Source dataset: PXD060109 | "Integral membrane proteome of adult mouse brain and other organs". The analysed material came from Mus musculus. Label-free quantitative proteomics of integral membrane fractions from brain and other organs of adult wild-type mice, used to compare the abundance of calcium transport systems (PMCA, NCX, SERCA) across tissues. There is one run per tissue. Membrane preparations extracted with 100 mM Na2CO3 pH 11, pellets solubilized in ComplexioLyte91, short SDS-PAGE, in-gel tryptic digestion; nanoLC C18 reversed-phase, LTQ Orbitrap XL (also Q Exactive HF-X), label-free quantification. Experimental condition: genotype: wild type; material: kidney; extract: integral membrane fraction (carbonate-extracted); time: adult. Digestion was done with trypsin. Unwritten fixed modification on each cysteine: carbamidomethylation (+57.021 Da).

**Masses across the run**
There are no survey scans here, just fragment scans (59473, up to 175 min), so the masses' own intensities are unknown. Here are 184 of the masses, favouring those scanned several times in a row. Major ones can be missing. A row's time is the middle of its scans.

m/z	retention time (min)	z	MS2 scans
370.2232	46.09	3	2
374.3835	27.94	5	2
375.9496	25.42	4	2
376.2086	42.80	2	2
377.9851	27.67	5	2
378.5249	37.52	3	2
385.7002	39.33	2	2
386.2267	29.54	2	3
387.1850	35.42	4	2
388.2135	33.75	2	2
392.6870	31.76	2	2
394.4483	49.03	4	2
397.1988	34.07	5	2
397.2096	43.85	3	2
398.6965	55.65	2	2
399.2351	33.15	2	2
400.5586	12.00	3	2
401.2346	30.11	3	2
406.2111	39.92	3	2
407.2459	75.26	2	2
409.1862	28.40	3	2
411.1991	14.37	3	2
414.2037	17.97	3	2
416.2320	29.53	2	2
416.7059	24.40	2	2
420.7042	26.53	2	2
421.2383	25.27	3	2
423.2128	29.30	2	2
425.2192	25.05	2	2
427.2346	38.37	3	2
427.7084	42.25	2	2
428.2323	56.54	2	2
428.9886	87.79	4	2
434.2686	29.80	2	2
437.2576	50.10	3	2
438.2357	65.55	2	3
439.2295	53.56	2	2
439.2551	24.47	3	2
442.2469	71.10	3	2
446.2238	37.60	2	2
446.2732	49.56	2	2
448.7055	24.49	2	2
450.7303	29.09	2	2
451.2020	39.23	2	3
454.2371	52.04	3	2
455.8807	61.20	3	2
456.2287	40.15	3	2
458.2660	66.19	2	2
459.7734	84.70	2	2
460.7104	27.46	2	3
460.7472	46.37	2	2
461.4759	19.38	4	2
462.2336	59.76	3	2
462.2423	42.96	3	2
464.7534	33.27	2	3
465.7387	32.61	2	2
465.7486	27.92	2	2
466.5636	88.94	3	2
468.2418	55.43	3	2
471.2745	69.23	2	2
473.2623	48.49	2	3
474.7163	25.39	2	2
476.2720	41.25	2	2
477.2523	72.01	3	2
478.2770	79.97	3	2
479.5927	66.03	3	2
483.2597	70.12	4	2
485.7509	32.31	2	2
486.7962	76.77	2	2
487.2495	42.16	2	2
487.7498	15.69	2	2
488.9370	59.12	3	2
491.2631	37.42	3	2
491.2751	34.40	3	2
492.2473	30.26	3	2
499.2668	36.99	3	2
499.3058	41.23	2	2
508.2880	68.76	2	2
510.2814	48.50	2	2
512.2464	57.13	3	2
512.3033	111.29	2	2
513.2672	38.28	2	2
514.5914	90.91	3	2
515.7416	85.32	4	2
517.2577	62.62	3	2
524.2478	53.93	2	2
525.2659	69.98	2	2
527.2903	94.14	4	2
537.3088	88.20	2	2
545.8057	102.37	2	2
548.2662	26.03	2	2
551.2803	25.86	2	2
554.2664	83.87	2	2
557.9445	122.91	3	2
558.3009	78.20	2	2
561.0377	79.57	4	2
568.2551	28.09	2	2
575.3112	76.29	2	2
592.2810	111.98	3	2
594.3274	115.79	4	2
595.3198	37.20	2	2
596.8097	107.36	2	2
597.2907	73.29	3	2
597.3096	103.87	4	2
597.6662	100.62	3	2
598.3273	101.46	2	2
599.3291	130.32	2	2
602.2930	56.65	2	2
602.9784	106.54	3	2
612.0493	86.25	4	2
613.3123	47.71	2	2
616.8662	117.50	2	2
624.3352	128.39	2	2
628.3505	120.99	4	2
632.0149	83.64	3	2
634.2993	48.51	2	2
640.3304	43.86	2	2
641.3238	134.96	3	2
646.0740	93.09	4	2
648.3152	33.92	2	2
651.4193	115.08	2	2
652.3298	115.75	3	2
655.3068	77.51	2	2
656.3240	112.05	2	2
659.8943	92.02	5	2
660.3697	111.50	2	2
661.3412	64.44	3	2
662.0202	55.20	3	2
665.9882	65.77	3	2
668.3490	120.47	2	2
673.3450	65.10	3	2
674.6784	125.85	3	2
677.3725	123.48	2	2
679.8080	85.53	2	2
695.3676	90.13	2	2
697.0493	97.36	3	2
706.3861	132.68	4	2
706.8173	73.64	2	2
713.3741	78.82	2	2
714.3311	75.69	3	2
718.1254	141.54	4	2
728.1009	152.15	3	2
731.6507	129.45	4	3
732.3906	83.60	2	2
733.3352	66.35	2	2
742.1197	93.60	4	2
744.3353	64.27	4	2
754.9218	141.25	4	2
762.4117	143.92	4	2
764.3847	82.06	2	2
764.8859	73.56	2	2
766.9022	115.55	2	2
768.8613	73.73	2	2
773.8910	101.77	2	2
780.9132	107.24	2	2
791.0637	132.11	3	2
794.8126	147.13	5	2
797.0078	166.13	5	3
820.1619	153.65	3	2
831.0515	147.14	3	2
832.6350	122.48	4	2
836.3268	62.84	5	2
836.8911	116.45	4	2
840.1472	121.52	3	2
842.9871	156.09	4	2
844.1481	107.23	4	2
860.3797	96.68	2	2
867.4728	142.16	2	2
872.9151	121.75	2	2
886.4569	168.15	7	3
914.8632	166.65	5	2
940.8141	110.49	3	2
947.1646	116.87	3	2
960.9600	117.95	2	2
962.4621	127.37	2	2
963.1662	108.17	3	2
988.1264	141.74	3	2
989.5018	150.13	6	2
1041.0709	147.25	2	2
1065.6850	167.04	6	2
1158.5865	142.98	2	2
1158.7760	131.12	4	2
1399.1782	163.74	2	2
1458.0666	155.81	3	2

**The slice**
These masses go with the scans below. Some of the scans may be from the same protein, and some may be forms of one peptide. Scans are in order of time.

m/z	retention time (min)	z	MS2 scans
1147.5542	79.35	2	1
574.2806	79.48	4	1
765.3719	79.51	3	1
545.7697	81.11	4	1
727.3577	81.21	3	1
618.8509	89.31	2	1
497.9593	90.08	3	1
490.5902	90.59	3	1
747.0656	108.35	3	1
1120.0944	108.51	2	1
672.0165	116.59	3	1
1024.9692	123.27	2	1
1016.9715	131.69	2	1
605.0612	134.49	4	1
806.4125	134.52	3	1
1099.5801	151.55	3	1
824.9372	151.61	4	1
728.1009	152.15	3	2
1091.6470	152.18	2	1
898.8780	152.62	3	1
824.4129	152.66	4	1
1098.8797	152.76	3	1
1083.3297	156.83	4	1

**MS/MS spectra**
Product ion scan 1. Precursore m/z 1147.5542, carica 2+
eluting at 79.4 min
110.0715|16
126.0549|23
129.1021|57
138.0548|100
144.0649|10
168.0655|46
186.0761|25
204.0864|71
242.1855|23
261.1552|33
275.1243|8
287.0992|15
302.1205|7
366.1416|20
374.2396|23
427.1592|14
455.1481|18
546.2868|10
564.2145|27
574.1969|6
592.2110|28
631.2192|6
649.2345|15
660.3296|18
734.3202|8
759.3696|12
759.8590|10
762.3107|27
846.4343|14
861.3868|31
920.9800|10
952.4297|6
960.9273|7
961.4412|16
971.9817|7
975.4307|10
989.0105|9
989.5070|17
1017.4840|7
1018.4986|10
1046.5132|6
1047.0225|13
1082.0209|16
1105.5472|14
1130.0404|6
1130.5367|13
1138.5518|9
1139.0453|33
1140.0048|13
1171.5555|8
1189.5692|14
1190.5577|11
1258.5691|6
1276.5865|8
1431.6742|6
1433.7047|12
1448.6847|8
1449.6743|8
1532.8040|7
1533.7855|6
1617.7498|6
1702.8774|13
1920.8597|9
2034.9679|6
Hits:
1. SDDHHGLVNTLSTASVNGDLKN (firm)
Protein: Sodium-dependent neutral amino acid transporter B(0)AT1 (Slc6a19, Q9D687)
Marked peaks: 110.07 immonium H, 242.19 int. LK, 261.16 y2, 275.12 int. HH, 287.10 int. NGD, 374.24 y3, 427.16 a4, 455.15 b4, 546.29 y5, 564.21 a5, 574.20 b5-H2O, 592.21 b5, 631.22 b6-H2O, 649.23 b6, 660.33 y6, 734.32 a7, 759.86 b15-NH3++, 762.31 b7, 846.43 y8, 861.39 b8, 952.43 b19-NH3++, 960.93 b19++, 975.43 b9, 989.01 y19++, 989.51 y19++ isotope, 1017.48 b20++, 1018.50 y10, 1046.51 y20++, 1047.02 y20++ isotope, 1105.55 y11, 1138.55 precursor-H2O++, 1139.05 precursor-NH3++, 1171.56 b11-H2O, 1189.57 b11, 1258.57 b12-H2O, 1276.59 b12, 1431.67 b14-NH3, 1433.70 y14, 1448.68 b14, 1532.80 y15, 1617.75 b16-NH3, 1702.88 y17, 1920.86 b19

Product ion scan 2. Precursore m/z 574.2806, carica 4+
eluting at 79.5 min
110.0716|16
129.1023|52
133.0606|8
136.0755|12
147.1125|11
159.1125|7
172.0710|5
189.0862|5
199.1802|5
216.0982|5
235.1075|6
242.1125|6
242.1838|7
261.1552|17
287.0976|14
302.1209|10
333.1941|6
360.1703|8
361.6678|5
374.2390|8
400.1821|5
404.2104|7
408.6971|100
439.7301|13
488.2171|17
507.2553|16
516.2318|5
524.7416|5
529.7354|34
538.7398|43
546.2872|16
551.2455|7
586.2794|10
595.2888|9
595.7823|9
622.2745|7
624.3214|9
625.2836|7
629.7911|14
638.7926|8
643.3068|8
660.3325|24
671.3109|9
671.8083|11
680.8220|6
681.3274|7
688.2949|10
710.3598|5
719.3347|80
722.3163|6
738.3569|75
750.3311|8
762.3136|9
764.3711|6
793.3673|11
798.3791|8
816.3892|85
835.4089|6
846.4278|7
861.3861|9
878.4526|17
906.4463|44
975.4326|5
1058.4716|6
Same neutral mass as scan 1, in a different charge state and at about the same time. Shared peaks include scan 1's b7, b8, b9, y2, y3, y5, y6 and y8.
Hits:
1. SDDHHGLVNTLSTASVNGDLKN (firm)
Protein: Sodium-dependent neutral amino acid transporter B(0)AT1 (Slc6a19, Q9D687)
Marked peaks: 110.07 immonium H, 133.06 y1, 261.16 y2, 287.10 int. NGD, 374.24 y3, 400.18 int. NGDL, 488.22 b9++, 529.74 b10-H2O++, 538.74 b10++, 546.29 y5, 586.28 b11-H2O++, 595.29 b11++, 629.79 b12-H2O++, 638.79 b12++, 643.31 y6-NH3, 660.33 y6, 762.31 b7, 846.43 y8, 861.39 b8, 975.43 b9, 1058.47 b10-H2O

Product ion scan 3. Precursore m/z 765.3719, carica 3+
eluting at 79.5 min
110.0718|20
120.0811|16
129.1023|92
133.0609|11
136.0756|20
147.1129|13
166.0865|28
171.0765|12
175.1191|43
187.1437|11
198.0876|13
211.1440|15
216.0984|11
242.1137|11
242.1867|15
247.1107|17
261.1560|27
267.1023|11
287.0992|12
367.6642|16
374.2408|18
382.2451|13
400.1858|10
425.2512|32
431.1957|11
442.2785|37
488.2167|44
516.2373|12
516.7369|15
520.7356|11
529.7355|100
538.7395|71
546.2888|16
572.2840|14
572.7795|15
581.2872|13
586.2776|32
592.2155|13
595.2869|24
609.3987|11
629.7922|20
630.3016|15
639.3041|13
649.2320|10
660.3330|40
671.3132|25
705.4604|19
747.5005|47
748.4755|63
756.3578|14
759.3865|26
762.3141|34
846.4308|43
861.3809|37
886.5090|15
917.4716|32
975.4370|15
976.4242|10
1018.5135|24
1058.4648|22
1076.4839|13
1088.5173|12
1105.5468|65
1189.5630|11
Same neutral mass as scan 1, at another charge and at about the same time. The peaks in common include scan 1's b11, y2, y3, y5, y6, y8, y10 and y11.
Hits:
1. SDDHHGLVNTLSTASVNGDLKN (firm)
Protein: Sodium-dependent neutral amino acid transporter B(0)AT1 (Slc6a19, Q9D687)
Marked peaks: 110.07 immonium H, 133.06 y1, 198.09 int. NT-H2O, 216.10 int. NT, 242.19 int. LK, 261.16 y2, 287.10 int. NGD, 374.24 y3, 400.19 int. NGDL, 431.20 b8++, 488.22 b9++, 529.74 b10-H2O++, 538.74 b10++, 546.29 y5, 586.28 b11-H2O++, 592.22 b5, 595.29 b11++, 629.79 b12-H2O++, 649.23 b6, 660.33 y6, 762.31 b7, 846.43 y8, 861.38 b8, 917.47 y9, 975.44 b9, 1018.51 y10, 1058.46 b10-H2O, 1076.48 b10, 1088.52 y11-NH3, 1105.55 y11, 1189.56 b11

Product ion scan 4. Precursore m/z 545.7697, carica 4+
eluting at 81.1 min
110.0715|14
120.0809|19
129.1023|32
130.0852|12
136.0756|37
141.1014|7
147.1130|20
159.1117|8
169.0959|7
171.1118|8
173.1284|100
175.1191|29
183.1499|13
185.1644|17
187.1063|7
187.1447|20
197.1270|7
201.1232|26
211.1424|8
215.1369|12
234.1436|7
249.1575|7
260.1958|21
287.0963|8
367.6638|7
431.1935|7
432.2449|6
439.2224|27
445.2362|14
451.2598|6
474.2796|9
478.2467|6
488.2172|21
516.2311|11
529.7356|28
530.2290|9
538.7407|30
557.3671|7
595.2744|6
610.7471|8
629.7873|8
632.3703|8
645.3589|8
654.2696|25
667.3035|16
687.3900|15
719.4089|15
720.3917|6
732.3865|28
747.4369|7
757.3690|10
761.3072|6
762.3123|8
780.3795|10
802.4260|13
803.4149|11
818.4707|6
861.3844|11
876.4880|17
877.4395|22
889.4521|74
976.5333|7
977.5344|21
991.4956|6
Compared with scan 2, this peptide measures about 114.04 Da lighter. Shared peaks include that scan's b7, b8, b9++, b10++ and b11++. Moved by the same mass: scan 2's y2 to 147.11 (y1 here), y3 to 260.20 (y2 here), y5 to 432.24 (y4 here), y8 to 732.39 (y7 here).
Hits:
1. SDDHHGLVNTLSTASVNGDLK (firm)
Protein: Sodium-dependent neutral amino acid transporter B(0)AT1 (Slc6a19, Q9D687)
Marked peaks: 110.07 immonium H, 129.10 y1-H2O, 130.09 y1-NH3, 147.11 y1, 260.20 y2, 287.10 int. NGD, 431.19 b8++, 432.24 y4, 488.22 b9++, 529.74 b10-H2O++, 530.23 b10-NH3++, 538.74 b10++, 595.27 b11++, 629.79 b12-H2O++, 645.36 y6, 732.39 y7, 762.31 b7, 803.41 y8, 861.38 b8, 991.50 y10

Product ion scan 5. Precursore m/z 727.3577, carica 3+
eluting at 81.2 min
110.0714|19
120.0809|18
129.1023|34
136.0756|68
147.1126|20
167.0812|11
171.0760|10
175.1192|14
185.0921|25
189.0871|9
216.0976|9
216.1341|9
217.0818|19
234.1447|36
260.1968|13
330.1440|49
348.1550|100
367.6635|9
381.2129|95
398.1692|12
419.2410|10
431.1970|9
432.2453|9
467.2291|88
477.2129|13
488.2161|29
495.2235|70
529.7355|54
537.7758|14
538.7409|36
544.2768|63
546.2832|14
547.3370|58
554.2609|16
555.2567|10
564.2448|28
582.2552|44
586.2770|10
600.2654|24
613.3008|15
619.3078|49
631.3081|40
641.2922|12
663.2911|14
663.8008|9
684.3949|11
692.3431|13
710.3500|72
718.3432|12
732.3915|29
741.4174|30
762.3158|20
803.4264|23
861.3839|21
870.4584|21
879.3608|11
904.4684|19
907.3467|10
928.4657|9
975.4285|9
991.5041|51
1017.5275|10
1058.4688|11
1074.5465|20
The same neutral mass as scan 4, at another charge and at about the same time. Recurring here: that scan's b9++, b10++, y1, y2, y4, y7, y8 and y10.
Hits:
1. SDDHHGLVNTLSTASVNGDLK (firm)
Protein: Sodium-dependent neutral amino acid transporter B(0)AT1 (Slc6a19, Q9D687)
Marked peaks: 110.07 immonium H, 129.10 y1-H2O, 147.11 y1, 260.20 y2, 431.20 b8++, 432.25 y4, 488.22 b9++, 529.74 b10-H2O++, 538.74 b10++, 546.28 y5, 586.28 b11-H2O++, 732.39 y7, 762.32 b7, 803.43 y8, 861.38 b8, 904.47 y9, 975.43 b9, 991.50 y10, 1058.47 b10-H2O

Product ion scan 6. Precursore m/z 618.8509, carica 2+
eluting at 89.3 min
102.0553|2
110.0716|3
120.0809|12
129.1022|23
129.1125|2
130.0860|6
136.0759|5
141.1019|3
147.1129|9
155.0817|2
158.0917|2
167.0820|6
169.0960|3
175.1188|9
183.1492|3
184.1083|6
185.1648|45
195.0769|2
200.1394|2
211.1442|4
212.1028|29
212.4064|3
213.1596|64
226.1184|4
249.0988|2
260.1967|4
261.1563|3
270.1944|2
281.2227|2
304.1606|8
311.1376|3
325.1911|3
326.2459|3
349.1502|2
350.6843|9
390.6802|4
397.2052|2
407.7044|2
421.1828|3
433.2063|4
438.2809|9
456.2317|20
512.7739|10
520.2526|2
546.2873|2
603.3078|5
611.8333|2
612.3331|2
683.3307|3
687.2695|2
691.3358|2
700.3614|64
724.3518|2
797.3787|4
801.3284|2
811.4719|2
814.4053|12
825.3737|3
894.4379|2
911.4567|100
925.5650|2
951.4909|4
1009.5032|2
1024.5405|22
Hits:
1. LVLPNPGLEER (firm)
Protein: Sodium-dependent neutral amino acid transporter B(0)AT1 (Slc6a19, Q9D687)
Marked peaks: 102.06 immonium E, 129.11 immonium R, 155.08 int. PG, 158.09 y1-NH3, 175.12 y1, 183.15 int. LP-CO, 184.11 int. PN-CO, 185.16 a2, 211.14 int. LP, 212.10 int. PN, 213.16 b2, 304.16 y2, 326.25 b3, 350.68 y6++, 397.21 int. PGLE, 407.70 y7++, 433.21 y3, 456.23 y8++, 512.77 y9++, 546.29 y4, 603.31 y5, 683.33 y6-NH3, 700.36 y6, 797.38 y7-NH3, 814.41 y7, 894.44 y8-NH3, 911.46 y8, 1024.54 y9

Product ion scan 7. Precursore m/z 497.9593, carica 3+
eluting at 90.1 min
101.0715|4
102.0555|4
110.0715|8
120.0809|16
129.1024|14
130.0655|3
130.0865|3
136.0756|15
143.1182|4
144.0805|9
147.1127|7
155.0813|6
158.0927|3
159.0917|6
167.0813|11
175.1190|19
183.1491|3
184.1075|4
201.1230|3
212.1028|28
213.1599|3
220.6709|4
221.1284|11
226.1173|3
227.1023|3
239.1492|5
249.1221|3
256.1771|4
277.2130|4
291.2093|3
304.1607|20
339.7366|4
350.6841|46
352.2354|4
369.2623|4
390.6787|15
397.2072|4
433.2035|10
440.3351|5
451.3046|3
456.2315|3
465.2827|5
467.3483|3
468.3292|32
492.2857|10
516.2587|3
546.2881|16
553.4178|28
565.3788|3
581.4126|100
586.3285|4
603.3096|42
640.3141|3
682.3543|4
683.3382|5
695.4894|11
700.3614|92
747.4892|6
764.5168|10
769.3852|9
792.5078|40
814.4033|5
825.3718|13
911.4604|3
Compared with scan 6, this peptide measures about 255.17 Da heavier. Shared peaks include scan 6's y3, y4, y5, y6, y6++, y7, y8 and y8++. Moved by the same mass: scan 6's b2 to 468.33 (b4 here), b3 to 581.41 (b5 here).
Hits:
1. VRLVLPNPGLEER (firm)
Protein: Sodium-dependent neutral amino acid transporter B(0)AT1 (Slc6a19, Q9D687)
Marked peaks: 102.06 immonium E, 120.08 b2-NH3++, 155.08 int. PG, 158.09 y1-NH3, 175.12 y1, 184.11 int. PN-CO, 212.10 int. PN, 213.16 int. LV, 239.15 b2-NH3, 256.18 b2, 291.21 b5++, 304.16 y2, 339.74 b6++, 350.68 y6++, 352.24 b3-NH3, 369.26 b3, 397.21 int. PGLE, 433.20 y3, 440.34 a4, 451.30 b4-NH3, 456.23 y8++, 465.28 b9-NH3++, 468.33 b4, 492.29 precursor-NH3+++, 546.29 y4, 553.42 a5, 581.41 b5, 603.31 y5, 682.35 y6-H2O, 683.34 y6-NH3, 700.36 y6, 764.52 a7, 792.51 b7, 814.40 y7, 911.46 y8

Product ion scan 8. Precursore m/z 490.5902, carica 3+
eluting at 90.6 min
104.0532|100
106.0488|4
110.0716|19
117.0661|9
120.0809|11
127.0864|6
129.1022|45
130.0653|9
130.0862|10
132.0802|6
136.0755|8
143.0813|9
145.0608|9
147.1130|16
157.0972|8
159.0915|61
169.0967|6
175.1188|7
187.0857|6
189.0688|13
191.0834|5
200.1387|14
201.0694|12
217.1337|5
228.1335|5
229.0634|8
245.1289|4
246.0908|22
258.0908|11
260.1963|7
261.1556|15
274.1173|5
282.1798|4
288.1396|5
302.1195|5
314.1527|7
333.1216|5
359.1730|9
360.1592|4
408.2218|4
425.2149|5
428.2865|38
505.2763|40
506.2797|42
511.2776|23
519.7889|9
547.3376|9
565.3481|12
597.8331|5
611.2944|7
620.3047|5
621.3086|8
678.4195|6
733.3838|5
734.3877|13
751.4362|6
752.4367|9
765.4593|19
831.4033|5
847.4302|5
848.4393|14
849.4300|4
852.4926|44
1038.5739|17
Hits:
1. GSMGVWSSIHPALK (firm)
Protein: Sodium-dependent neutral amino acid transporter B(0)AT1 (Slc6a19, Q9D687)
Marked peaks: 104.05 immonium M, 110.07 immonium H, 117.07 a2, 129.10 y1-H2O, 130.09 y1-NH3, 145.06 b2, 147.11 y1, 157.10 int. GV, 159.09 immonium W, 169.10 int. PA, 189.07 int. MG, 258.09 b3-H2O, 260.20 y2, 274.12 int. WS, 282.18 int. PAL, 288.14 int. MGV, 333.12 b4, 425.21 int. SSIH, 428.29 y4, 511.28 y9-NH3++, 519.79 y9++, 565.35 y5, 597.83 y11++, 765.46 y7, 852.49 y8, 1038.57 y9
Probably co-isolated: MNLDPFNK/2 at m/z 489.74, with 246.09 b2, 261.16 y2, 359.17 b3, 408.22 y3, 505.28 y4, 620.30 y5, 733.38 y6, 847.43 y7

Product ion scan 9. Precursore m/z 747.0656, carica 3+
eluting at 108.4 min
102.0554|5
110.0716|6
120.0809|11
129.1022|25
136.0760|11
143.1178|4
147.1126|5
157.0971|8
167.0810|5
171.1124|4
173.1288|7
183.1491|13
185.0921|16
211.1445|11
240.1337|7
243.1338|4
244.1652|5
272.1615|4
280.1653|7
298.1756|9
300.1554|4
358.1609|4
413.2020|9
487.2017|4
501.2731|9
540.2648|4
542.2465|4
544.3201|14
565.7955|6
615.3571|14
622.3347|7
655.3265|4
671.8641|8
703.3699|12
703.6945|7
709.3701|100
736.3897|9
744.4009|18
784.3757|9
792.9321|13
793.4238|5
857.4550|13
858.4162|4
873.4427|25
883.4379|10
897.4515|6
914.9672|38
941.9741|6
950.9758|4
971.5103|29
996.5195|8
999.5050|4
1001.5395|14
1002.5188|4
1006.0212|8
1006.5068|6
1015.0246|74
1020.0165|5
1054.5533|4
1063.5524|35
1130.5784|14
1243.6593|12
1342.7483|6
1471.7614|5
Hits:
1. IPSLDELEVIEKEEAGSRPK (firm)
Protein: Sodium-dependent neutral amino acid transporter B(0)AT1 (Slc6a19, Q9D687)
Marked peaks: 102.06 immonium E, 129.10 y1-H2O, 147.11 y1, 157.10 int. PS-CO, 167.08 int. PS-H2O, 183.15 a2, 185.09 int. PS, 211.14 b2, 243.13 int. EL, 244.17 y2, 280.17 b3-H2O, 298.18 b3, 358.16 int. LDE, 413.20 int. PSLD, 487.20 int. DELE, 501.27 y9++, 542.25 int. PSLDE, 544.32 y5, 565.80 y10++, 615.36 y6, 622.33 y11++, 655.33 b6, 671.86 y12++, 709.37 y19+++, 736.39 y13++, 744.40 y7, 792.93 y14++, 857.46 y15++, 873.44 y8, 897.45 b8, 914.97 y16++, 971.51 y17++, 996.52 b9, 1001.54 y9, 1006.02 y18-H2O++, 1006.51 y18-NH3++, 1015.02 y18++, 1054.55 y19-H2O++, 1063.55 y19++, 1130.58 y10, 1243.66 y11, 1471.76 y13

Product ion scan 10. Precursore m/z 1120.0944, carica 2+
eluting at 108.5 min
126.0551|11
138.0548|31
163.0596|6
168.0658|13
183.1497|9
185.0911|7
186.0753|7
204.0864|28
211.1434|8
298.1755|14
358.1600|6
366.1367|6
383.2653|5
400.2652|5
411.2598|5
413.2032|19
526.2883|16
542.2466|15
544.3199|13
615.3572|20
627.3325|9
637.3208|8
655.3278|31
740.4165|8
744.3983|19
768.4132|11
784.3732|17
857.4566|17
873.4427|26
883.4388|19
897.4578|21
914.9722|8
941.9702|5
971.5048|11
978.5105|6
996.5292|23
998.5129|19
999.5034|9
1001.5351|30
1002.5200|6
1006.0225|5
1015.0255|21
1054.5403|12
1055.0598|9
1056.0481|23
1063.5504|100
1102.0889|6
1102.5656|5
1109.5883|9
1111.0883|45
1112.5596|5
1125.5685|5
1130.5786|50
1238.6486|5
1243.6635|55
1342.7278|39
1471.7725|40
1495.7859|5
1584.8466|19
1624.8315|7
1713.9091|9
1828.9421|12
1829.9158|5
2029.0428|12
Same neutral mass as scan 9, at another charge and at about the same time. The peaks in common include scan 9's y10, y11, y13, y15++, y16++, y17++, y18++ and y19++.
Hits:
1. IPSLDELEVIEKEEAGSRPK (firm)
Protein: Sodium-dependent neutral amino acid transporter B(0)AT1 (Slc6a19, Q9D687)
Marked peaks: 183.15 a2, 185.09 int. PS, 211.14 b2, 298.18 b3, 358.16 int. LDE, 383.27 a4, 400.27 y3, 411.26 b4, 413.20 int. PSLD, 526.29 b5, 542.25 int. PSLDE, 544.32 y5, 615.36 y6, 627.33 a6, 637.32 b6-H2O, 655.33 b6, 740.42 a7, 744.40 y7, 768.41 b7, 857.46 y15++, 873.44 y8, 897.46 b8, 914.97 y16++, 971.50 y17++, 978.51 b9-H2O, 996.53 b9, 998.51 b18++, 1001.54 y9, 1006.02 y18-H2O++, 1015.03 y18++, 1054.54 y19-H2O++, 1063.55 y19++, 1111.09 precursor-H2O++, 1112.56 y10-H2O, 1130.58 y10, 1238.65 b11, 1243.66 y11, 1342.73 y12, 1471.77 y13, 1495.79 b13, 1584.85 y14, 1624.83 b14, 1713.91 y15, 1828.94 y16, 2029.04 y18

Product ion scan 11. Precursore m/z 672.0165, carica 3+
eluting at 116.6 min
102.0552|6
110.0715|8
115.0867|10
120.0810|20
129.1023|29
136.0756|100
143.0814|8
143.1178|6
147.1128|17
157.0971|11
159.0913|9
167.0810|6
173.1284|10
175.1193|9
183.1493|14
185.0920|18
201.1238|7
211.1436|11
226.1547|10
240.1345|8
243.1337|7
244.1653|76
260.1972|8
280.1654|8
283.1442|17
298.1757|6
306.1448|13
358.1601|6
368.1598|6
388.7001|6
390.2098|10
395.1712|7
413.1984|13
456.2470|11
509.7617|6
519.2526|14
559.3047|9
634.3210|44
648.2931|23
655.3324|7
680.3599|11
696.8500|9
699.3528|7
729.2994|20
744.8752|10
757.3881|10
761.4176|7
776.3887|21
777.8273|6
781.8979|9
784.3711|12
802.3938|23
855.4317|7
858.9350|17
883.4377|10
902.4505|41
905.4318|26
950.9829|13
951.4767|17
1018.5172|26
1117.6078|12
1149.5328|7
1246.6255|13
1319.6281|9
Against scan 10, the neutral mass is about 225.15 Da lighter. Shared peaks include scan 10's b2, b3 and b6. Moved by the same mass: scan 10's y3 to 175.12 (y1 here), y6 to 390.21 (y4 here), y7 to 519.25 (y5 here), y8 to 648.29 (y6 here), y9 to 776.39 (y7 here).
Hits:
1. IPSLDELEVIEKEEAGSR (firm)
Protein: Sodium-dependent neutral amino acid transporter B(0)AT1 (Slc6a19, Q9D687)
Marked peaks: 102.06 immonium E, 175.12 y1, 183.15 a2, 211.14 b2, 280.17 b3-H2O, 298.18 b3, 358.16 int. LDE, 388.70 y7++, 390.21 y4, 509.76 y9++, 519.25 y5, 634.32 y17+++, 648.29 y6, 655.33 b6, 680.36 y12++, 744.88 y13++, 776.39 y7, 802.39 y14++, 858.94 y15++, 902.45 y16++, 905.43 y8, 950.98 y17++, 951.48 y17++ isotope, 1018.52 y9, 1246.63 y11

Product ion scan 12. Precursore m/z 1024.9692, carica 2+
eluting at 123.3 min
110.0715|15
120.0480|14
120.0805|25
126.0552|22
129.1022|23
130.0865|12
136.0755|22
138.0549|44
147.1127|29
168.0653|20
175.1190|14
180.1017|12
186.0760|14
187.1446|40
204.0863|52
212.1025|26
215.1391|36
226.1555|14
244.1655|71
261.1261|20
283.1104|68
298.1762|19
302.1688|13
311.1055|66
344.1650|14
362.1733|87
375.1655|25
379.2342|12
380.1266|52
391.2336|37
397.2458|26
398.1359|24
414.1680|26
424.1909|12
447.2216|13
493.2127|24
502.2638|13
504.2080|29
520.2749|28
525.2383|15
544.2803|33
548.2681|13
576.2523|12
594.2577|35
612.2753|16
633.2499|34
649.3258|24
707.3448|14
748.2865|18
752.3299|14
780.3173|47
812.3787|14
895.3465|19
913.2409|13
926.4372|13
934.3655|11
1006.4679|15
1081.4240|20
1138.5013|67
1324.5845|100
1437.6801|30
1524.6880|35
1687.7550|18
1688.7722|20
Hits:
1. TLM[Oxidation]YSIWDPNYEEFPK (firm)
Protein: Sodium-dependent neutral amino acid transporter B(0)AT1 (Slc6a19, Q9D687)
Marked peaks: 120.08 immonium F, 129.10 y1-H2O, 130.09 y1-NH3, 136.08 immonium Y, 147.11 y1, 187.14 a2, 212.10 int. PN, 215.14 b2, 226.16 y2-H2O, 244.17 y2, 261.13 int. LM[Oxidation], 283.11 int. M[Oxidation]Y-CO, 298.18 b3-CH4SO, 311.11 int. M[Oxidation]Y, 344.17 b3-H2O, 362.17 b3, 375.17 int. PNY, 380.13 int. M[Oxidation]YS-H2O, 391.23 y3, 398.14 int. M[Oxidation]YS, 424.19 int. LM[Oxidation]Y, 502.26 y4-H2O, 504.21 int. PNYE, 520.27 y4, 525.24 b4, 548.27 b5-CH4SO, 594.26 b5-H2O, 612.28 b5, 633.25 int. PNYEE, 649.33 y5, 707.34 b6-H2O, 780.32 int. PNYEEF, 812.38 y6, 926.44 y7, 1006.47 y8-NH3, 1138.50 y9, 1324.58 y10, 1437.68 y11, 1524.69 y12, 1687.76 y13, 1688.77 y13 isotope

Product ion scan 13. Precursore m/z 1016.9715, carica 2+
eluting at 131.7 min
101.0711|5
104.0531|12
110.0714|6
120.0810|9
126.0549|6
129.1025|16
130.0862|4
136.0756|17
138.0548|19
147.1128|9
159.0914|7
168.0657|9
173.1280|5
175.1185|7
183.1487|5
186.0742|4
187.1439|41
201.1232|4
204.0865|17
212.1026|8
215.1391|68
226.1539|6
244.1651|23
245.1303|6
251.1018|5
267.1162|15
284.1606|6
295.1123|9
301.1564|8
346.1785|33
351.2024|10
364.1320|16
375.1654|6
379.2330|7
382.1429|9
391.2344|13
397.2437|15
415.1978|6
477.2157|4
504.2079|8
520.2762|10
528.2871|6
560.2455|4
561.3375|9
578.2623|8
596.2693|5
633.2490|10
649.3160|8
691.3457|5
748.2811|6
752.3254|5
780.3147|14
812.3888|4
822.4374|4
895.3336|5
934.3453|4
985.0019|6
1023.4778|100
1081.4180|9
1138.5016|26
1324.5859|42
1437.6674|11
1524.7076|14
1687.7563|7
Compared with scan 12, this peptide measures about 16.00 Da lighter. Shared peaks include that scan's y4, y5, y6, y9, y10, y11, y12 and y13. Moved by the same mass: that scan's b3 to 346.18, b5 to 596.27.
Hits:
1. TLMYSIWDPNYEEFPK (firm)
Protein: Sodium-dependent neutral amino acid transporter B(0)AT1 (Slc6a19, Q9D687)
Marked peaks: 104.05 immonium M, 120.08 immonium F, 129.10 y1-H2O, 130.09 y1-NH3, 136.08 immonium Y, 147.11 y1, 159.09 immonium W, 173.13 int. SI-CO, 187.14 a2, 201.12 int. SI, 212.10 int. PN, 215.14 b2, 226.15 y2-H2O, 244.17 y2, 245.13 int. LM, 251.10 int. YS, 267.12 int. MY-CO, 295.11 int. MY, 346.18 b3, 364.13 int. MYS-H2O, 375.17 int. PNY, 382.14 int. MYS, 391.23 y3, 415.20 int. IWD, 504.21 int. PNYE, 520.28 y4, 578.26 b5-H2O, 596.27 b5, 633.25 int. PNYEE, 649.32 y5, 691.35 b6-H2O, 780.31 int. PNYEEF, 812.39 y6, 1023.48 y8, 1138.50 y9, 1324.59 y10, 1437.67 y11, 1524.71 y12, 1687.76 y13

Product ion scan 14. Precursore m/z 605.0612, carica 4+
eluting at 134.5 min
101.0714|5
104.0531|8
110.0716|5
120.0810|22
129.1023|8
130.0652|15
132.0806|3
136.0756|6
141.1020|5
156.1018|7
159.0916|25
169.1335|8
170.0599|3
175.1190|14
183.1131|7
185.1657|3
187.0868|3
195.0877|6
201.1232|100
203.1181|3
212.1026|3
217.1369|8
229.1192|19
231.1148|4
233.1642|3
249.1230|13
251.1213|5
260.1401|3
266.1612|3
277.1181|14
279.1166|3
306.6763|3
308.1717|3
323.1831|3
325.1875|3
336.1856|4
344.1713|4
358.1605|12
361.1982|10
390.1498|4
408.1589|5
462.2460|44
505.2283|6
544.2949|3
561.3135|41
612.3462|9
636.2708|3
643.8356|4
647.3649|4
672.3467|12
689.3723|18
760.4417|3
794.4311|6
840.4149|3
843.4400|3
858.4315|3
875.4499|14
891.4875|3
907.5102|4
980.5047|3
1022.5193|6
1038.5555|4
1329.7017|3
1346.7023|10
Hits:
1. DIEFMIGHKPNIFWQVTWR (firm)
Protein: Sodium-dependent neutral amino acid transporter B(0)AT1 (Slc6a19, Q9D687)
Marked peaks: 101.07 immonium Q, 104.05 immonium M, 110.07 immonium H, 120.08 immonium F, 159.09 immonium W, 175.12 y1, 195.09 int. GH, 201.12 a2, 212.10 int. PN, 229.12 b2, 249.12 int. EF-CO, 251.12 int. FM-CO, 266.16 int. HK, 277.12 int. EF, 279.12 int. FM, 308.17 int. IGH, 323.18 int. GHK, 325.19 int. PNI, 336.19 y5-H2O++, 344.17 y2-NH3, 358.16 b3, 361.20 y2, 390.15 int. EFM-H2O, 408.16 int. EFM, 462.25 y3, 505.23 b4, 561.31 y4, 636.27 b5, 672.35 y5-NH3, 689.37 y5, 858.43 y6-NH3, 875.45 y6, 891.49 y14++, 1022.52 y7, 1346.70 y10

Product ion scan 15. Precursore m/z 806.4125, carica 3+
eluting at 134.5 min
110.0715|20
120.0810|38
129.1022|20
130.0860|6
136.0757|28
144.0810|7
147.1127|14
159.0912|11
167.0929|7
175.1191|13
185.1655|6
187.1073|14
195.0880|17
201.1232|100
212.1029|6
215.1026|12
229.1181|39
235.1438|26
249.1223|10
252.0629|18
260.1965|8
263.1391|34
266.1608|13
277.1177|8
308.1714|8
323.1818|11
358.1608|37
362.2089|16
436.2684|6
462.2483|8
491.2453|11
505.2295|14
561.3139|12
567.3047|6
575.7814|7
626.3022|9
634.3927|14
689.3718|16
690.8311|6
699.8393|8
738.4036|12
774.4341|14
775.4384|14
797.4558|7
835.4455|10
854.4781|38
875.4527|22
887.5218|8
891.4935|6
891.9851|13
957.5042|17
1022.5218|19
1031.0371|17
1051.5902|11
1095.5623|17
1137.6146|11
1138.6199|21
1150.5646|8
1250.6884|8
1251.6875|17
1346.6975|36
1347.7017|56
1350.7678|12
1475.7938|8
Same neutral mass as scan 14, in a different charge state and at about the same time. The peaks in common include scan 14's b4, y1, y3, y4, y5, y6, y7 and y10.
Hits:
1. DIEFMIGHKPNIFWQVTWR (firm)
Protein: Sodium-dependent neutral amino acid transporter B(0)AT1 (Slc6a19, Q9D687)
Marked peaks: 110.07 immonium H, 120.08 immonium F, 159.09 immonium W, 175.12 y1, 201.12 a2, 229.12 b2, 308.17 int. IGH, 323.18 int. GHK, 358.16 b3, 436.27 int. IGHK, 462.25 y3, 505.23 b4, 561.31 y4, 689.37 y5, 875.45 y6, 1022.52 y7, 1150.56 b10-H2O, 1346.70 y10, 1347.70 y10 isotope

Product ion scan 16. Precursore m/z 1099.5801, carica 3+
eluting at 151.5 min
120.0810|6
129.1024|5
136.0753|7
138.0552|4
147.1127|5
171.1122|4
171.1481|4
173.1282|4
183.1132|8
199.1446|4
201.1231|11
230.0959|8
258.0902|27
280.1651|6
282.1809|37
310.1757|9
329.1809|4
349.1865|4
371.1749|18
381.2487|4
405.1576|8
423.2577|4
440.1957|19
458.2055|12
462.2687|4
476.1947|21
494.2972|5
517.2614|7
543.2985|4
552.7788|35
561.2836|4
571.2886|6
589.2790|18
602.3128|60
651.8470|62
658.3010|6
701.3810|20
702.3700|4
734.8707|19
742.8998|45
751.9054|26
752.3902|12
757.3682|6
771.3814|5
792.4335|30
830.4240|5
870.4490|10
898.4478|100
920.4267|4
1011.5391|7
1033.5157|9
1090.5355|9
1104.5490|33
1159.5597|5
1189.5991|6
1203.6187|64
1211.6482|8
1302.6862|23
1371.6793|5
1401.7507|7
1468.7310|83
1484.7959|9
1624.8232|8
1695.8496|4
Hits:
1. IPYPNWVYAVVVTVAGVPCLSIPCFAIYK (firm)
Protein: Sodium-dependent neutral amino acid transporter B(0)AT1 (Slc6a19, Q9D687)
Marked peaks: 120.08 immonium F, 129.10 y1-H2O, 136.08 immonium Y, 147.11 y1, 171.11 int. AV, 171.15 int. VV-CO, 173.13 int. VT-CO, 183.11 int. VT-H2O, 199.14 int. VV, 201.12 int. VT, 230.10 int. PC-CO, 258.09 int. PC, 310.18 y2, 329.18 int. TVAG, 371.17 int. PCL, 405.16 int. PCF, 423.26 y3, 458.21 int. PCLS, 476.19 int. PCFA, 494.30 y4, 571.29 int. PCLSI, 589.28 int. PCFAI, 658.30 int. PYPNW, 734.87 y12++, 757.37 int. PYPNWV, 771.38 b6, 870.45 b7, 898.45 y7, 1011.54 y8, 1033.52 b8, 1104.55 b9, 1203.62 b10, 1211.65 y10, 1302.69 b11, 1371.68 y11, 1401.75 b12, 1468.73 y12, 1484.80 b13-H2O, 1624.82 y14, 1695.85 y15

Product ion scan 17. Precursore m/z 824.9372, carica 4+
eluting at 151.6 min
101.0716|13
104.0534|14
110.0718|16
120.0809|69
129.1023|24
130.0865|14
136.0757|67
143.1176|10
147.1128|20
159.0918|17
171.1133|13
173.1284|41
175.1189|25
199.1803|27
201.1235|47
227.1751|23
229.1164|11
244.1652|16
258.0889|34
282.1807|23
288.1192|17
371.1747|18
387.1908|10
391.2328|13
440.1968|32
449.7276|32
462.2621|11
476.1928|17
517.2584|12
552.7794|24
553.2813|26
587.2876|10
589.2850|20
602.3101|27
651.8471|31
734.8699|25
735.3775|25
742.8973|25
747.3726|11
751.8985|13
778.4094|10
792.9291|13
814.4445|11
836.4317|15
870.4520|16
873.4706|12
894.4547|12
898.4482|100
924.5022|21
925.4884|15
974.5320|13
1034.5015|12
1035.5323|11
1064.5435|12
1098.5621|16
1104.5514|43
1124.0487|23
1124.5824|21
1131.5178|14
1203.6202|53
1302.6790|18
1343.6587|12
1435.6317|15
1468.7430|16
Same neutral mass as scan 16, at another charge and at about the same time. The peaks in common include that scan's b7, b9, b10, b11, y1, y7, y12 and y12++.
Hits:
1. IPYPNWVYAVVVTVAGVPCLSIPCFAIYK (good)
Protein: Sodium-dependent neutral amino acid transporter B(0)AT1 (Slc6a19, Q9D687)
Marked peaks: 120.08 immonium F, 129.10 y1-H2O, 130.09 y1-NH3, 136.08 immonium Y, 147.11 y1, 159.09 immonium W, 371.17 int. PCL, 449.73 y7++, 476.19 int. PCFA, 734.87 y12++, 735.38 y12++ isotope, 870.45 b7, 898.45 y7, 1098.56 y9, 1104.55 b9, 1203.62 b10, 1302.68 b11, 1468.74 y12

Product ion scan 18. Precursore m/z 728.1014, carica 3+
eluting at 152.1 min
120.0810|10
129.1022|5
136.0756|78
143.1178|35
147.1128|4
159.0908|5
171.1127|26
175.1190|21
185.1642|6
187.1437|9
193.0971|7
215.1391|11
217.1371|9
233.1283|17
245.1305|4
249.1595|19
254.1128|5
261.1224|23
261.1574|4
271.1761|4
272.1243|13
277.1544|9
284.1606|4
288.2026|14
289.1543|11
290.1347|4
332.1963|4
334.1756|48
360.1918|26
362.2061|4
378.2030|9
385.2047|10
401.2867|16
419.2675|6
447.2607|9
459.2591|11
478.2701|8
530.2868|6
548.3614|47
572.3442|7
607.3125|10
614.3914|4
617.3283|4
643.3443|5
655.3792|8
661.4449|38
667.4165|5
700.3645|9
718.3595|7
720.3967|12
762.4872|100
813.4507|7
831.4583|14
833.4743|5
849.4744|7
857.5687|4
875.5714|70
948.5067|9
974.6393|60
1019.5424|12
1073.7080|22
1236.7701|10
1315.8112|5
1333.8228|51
Hits:
1. AVYITSTLPYVVLTIFLIR (firm)
Protein: Sodium-dependent neutral amino acid transporter B(0)AT1 (Slc6a19, Q9D687)
Marked peaks: 120.08 immonium F, 136.08 immonium Y, 143.12 a2, 171.11 b2, 175.12 y1, 187.14 int. IT-CO, 215.14 int. IT, 233.13 int. PY-CO, 249.16 int. YI-CO, 261.12 int. PY, 261.16 int. IF, 271.18 y2-NH3, 272.12 int. TST-H2O, 277.15 int. YI, 288.20 y2, 290.13 int. TST, 334.18 b3, 360.19 int. PYV, 362.21 int. YVV, 378.20 int. YIT, 401.29 y3, 419.27 a4, 447.26 b4, 459.26 int. PYVV, 572.34 int. PYVVL, 617.33 b6-H2O, 661.44 y5, 667.42 y11++, 762.49 y6, 831.46 b8-H2O, 849.47 b8, 857.57 y7-H2O, 875.57 y7, 974.64 y8, 1073.71 y9, 1236.77 y10, 1315.81 y11-H2O, 1333.82 y11
Probably co-isolated: GYTNWAIGLSVADLIESMLK/3 at m/z 727.71, with 147.11 y1, 478.27 y4, 607.31 y5, 720.40 y6, 833.47 y7, 948.51 y8, 1019.54 y9

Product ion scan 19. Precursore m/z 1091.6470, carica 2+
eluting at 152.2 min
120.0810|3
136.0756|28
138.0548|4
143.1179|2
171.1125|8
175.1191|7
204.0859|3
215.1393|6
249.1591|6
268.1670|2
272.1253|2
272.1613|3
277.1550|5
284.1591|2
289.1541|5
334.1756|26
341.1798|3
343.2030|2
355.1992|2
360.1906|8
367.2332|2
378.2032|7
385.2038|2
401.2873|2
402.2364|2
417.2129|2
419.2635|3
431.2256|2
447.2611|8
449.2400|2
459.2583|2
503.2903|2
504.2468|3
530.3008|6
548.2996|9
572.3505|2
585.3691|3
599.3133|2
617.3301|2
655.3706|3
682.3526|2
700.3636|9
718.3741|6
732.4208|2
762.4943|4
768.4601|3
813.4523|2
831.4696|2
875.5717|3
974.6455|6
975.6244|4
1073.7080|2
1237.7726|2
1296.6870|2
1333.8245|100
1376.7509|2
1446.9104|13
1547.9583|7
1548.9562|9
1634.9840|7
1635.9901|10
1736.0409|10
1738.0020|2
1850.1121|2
The same neutral mass as scan 18, in a different charge state and at about the same time. The peaks in common include that scan's b4, y1, y3, y6, y7, y8, y9 and y11.
Hits:
1. AVYITSTLPYVVLTIFLIR (firm)
Protein: Sodium-dependent neutral amino acid transporter B(0)AT1 (Slc6a19, Q9D687)
Marked peaks: 120.08 immonium F, 136.08 immonium Y, 143.12 a2, 171.11 b2, 175.12 y1, 215.14 int. IT, 249.16 int. YI-CO, 277.16 int. YI, 334.18 b3, 360.19 int. PYV, 378.20 int. YIT, 401.29 y3, 419.26 a4, 447.26 b4, 459.26 int. PYVV, 530.30 b5-H2O, 617.33 b6-H2O, 718.37 b7-H2O, 762.49 y6, 831.47 b8-H2O, 875.57 y7, 974.65 y8, 1073.71 y9, 1333.82 y11, 1446.91 y12, 1547.96 y13, 1548.96 y13 isotope, 1634.98 y14, 1635.99 y14 isotope, 1736.04 y15

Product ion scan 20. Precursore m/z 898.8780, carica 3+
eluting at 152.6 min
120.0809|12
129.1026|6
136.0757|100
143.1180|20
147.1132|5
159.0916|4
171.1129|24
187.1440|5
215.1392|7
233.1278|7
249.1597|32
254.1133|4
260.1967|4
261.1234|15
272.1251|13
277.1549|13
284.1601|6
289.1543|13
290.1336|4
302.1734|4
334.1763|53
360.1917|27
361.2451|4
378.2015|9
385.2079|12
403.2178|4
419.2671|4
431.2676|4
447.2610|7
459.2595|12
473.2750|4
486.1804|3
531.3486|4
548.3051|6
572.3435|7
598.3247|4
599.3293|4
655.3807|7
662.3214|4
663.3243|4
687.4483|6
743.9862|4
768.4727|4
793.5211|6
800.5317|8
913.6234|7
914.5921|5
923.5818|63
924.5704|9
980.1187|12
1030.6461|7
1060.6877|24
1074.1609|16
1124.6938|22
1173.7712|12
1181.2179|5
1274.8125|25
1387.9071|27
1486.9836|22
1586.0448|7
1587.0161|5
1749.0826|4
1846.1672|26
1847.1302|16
Against scan 18, the neutral mass is about 512.33 Da heavier. Recurring here: scan 18's b2, b3 and b4. Shifted by that mass: scan 18's y1 to 687.45 (y6 here), y2 to 800.53 (y7 here), y3 to 913.62 (y8 here), y5 to 1173.77 (y10 here), y6 to 1274.81 (y11 here).
Hits:
1. AVYITSTLPYVVLTIFLIRGLTLK (firm)
Protein: Sodium-dependent neutral amino acid transporter B(0)AT1 (Slc6a19, Q9D687)
Marked peaks: 120.08 immonium F, 129.10 y1-H2O, 136.08 immonium Y, 143.12 a2, 147.11 y1, 171.11 b2, 187.14 int. IT-CO, 215.14 int. IT, 233.13 int. PY-CO, 249.16 int. YI-CO, 260.20 y2, 261.12 int. PY, 272.13 int. TST-H2O, 277.15 int. YI, 284.16 int. ITS-H2O, 290.13 int. TST, 302.17 int. ITS, 334.18 b3, 360.19 int. PYV, 361.25 y3, 378.20 int. YIT, 403.22 int. ITST, 419.27 a4, 447.26 b4, 459.26 int. PYVV, 473.28 int. LPYV, 531.35 y5, 548.31 b5, 572.34 int. PYVVL, 687.45 y6, 743.99 y13++, 793.52 y14++, 800.53 y7, 913.62 y8, 914.59 y16-H2O++, 923.58 y16++, 980.12 y17++, 1030.65 y18++, 1060.69 y9, 1074.16 y19++, 1124.69 y20++, 1173.77 y10, 1181.22 y21++, 1274.81 y11, 1387.91 y12, 1486.98 y13, 1586.04 y14, 1749.08 y15, 1846.17 y16

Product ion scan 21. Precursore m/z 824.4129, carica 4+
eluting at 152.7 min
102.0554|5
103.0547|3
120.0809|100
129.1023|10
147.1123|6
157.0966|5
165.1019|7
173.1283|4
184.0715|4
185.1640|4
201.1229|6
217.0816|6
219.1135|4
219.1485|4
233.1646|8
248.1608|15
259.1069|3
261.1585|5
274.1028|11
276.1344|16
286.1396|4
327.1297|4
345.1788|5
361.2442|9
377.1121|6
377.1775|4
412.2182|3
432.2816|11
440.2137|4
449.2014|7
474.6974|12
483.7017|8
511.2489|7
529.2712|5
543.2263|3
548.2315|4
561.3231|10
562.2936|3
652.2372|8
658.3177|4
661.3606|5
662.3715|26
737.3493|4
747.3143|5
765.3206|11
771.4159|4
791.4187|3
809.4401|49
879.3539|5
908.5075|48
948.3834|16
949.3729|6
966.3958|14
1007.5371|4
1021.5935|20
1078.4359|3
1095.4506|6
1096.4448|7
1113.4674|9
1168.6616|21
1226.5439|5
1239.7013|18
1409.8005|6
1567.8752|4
Hits:
1. FQTCDINSFLSEGVEGTGLAFIVFTEAITK (firm)
Protein: Sodium-dependent neutral amino acid transporter B(0)AT1 (Slc6a19, Q9D687)
Marked peaks: 102.06 immonium E, 120.08 immonium F, 129.10 y1-H2O, 147.11 y1, 157.10 int. GV, 173.13 int. LS-CO, 201.12 int. LS, 217.08 int. SE, 219.11 int. AF, 233.16 int. FL-CO, 248.16 y2, 259.11 b2-NH3, 261.16 int. FL, 274.10 int. SEG, 276.13 b2, 286.14 int. EGV, 361.24 y3, 377.11 int. TCD, 377.18 b3, 432.28 y4, 449.20 int. FTEA, 561.32 y5, 652.24 b5, 662.37 y6, 747.31 b6-H2O, 765.32 b6, 809.44 y7, 908.51 y8, 948.38 b8-H2O, 949.37 b8-NH3, 966.40 b8, 1021.59 y9, 1095.45 b9-H2O, 1096.44 b9-NH3, 1113.47 b9, 1168.66 y10, 1226.54 b10, 1239.70 y11, 1409.80 y13, 1567.88 y15

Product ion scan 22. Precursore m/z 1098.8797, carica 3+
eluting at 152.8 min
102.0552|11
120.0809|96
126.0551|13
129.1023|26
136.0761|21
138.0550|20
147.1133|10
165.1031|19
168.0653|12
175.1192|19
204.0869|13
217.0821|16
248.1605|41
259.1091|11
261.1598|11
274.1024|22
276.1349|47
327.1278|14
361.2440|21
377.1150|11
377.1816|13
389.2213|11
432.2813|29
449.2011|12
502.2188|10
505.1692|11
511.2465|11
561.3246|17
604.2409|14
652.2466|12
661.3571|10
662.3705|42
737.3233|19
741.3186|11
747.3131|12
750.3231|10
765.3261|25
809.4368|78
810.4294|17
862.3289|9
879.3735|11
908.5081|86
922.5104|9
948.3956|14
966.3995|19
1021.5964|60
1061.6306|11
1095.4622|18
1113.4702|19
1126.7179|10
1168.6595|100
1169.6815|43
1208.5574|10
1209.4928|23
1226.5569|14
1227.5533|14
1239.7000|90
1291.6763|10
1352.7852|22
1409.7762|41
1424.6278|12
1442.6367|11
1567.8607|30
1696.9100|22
Same neutral mass as scan 21, in a different charge state and at about the same time. Shared peaks include scan 21's y5, y6, y7, y8, y9, y10, y11 and y15.
Hits:
1. FQTCDINSFLSEGVEGTGLAFIVFTEAITK (firm)
Protein: Sodium-dependent neutral amino acid transporter B(0)AT1 (Slc6a19, Q9D687)
Marked peaks: 102.06 immonium E, 120.08 immonium F, 129.10 y1-H2O, 147.11 y1, 217.08 int. SE, 248.16 y2, 259.11 b2-NH3, 261.16 int. FL, 274.10 int. SEG, 276.13 b2, 361.24 y3, 377.12 int. TCD, 377.18 b3, 389.22 int. GLAF, 432.28 y4, 449.20 int. FTEA, 505.17 int. QTCD, 561.32 y5, 652.25 b5, 662.37 y6, 747.31 b6-H2O, 765.33 b6, 809.44 y7, 862.33 b7-NH3, 879.37 b7, 908.51 y8, 948.40 b8-H2O, 966.40 b8, 1021.60 y9, 1095.46 b9-H2O, 1113.47 b9, 1168.66 y10, 1208.56 b10-H2O, 1226.56 b10, 1227.55 b10 isotope, 1239.70 y11, 1352.79 y12, 1424.63 b12-H2O, 1442.64 b12, 1567.86 y15, 1696.91 y16

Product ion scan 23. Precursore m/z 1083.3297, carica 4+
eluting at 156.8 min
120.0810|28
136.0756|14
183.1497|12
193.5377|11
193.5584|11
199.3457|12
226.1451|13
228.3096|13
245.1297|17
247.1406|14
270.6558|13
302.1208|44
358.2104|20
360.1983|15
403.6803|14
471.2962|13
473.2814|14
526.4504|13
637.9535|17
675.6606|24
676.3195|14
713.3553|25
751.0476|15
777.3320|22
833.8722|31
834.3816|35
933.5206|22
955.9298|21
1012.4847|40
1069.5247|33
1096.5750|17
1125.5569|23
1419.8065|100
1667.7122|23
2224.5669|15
Hits:
1. FPYLCQSHGGGAFMIPFLILLVFEGIPLLYLEFAIGQR with an M+3 precursor (good)
Protein: Sodium-dependent neutral amino acid transporter B(0)AT1 (Slc6a19, Q9D687)
Marked peaks: 120.08 immonium F, 136.08 immonium Y, 245.13 b2, 358.21 int. IPF, 360.20 y3, 471.30 int. IPFL, 473.28 y4, 777.33 b14++, 833.87 b15++, 933.52 y8, 955.93 b17++, 1012.48 b18++, 1096.58 y9, 1125.56 b20++, 1419.81 y12

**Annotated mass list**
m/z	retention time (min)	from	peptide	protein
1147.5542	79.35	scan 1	SDDHHGLVNTLSTASVNGDLKN	Slc6a19
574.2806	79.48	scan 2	SDDHHGLVNTLSTASVNGDLKN	Slc6a19
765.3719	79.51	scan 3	SDDHHGLVNTLSTASVNGDLKN	Slc6a19
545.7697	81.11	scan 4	SDDHHGLVNTLSTASVNGDLK	Slc6a19
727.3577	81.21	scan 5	SDDHHGLVNTLSTASVNGDLK	Slc6a19
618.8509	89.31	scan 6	LVLPNPGLEER	Slc6a19
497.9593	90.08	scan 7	VRLVLPNPGLEER	Slc6a19
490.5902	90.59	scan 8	GSMGVWSSIHPALK	Slc6a19
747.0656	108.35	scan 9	IPSLDELEVIEKEEAGSRPK	Slc6a19
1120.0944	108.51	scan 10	IPSLDELEVIEKEEAGSRPK	Slc6a19
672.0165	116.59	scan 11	IPSLDELEVIEKEEAGSR	Slc6a19
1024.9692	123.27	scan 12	TLM[Oxidation]YSIWDPNYEEFPK	Slc6a19
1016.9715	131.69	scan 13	TLMYSIWDPNYEEFPK	Slc6a19
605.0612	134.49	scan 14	DIEFMIGHKPNIFWQVTWR	Slc6a19
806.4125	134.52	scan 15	DIEFMIGHKPNIFWQVTWR	Slc6a19
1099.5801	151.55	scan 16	IPYPNWVYAVVVTVAGVPCLSIPCFAIYK	Slc6a19
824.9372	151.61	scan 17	IPYPNWVYAVVVTVAGVPCLSIPCFAIYK	Slc6a19
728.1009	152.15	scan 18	AVYITSTLPYVVLTIFLIR	Slc6a19
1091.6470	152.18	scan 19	AVYITSTLPYVVLTIFLIR	Slc6a19
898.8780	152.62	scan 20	AVYITSTLPYVVLTIFLIRGLTLK	Slc6a19
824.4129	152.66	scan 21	FQTCDINSFLSEGVEGTGLAFIVFTEAITK	Slc6a19
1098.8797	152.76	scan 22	FQTCDINSFLSEGVEGTGLAFIVFTEAITK	Slc6a19
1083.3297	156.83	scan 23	FPYLCQSHGGGAFMIPFLILLVFEGIPLLYLEFAIGQR with an M+3 precursor	Slc6a19

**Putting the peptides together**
- Scans 1, 2, 3, 4, 5, 6, 7, 8, 9, 10, 11, 12, 13, 14, 15, 16, 17, 18, 19, 20, 21, 22 and 23: 14 peptides of Sodium-dependent neutral amino acid transporter B(0)AT1 (Slc6a19, Q9D687). These scans cover residues 2-34, 58-95, 99-112, 222-245, 380-409, 517-535, 557-572, 576-604 and 613-634 of its 634 residues.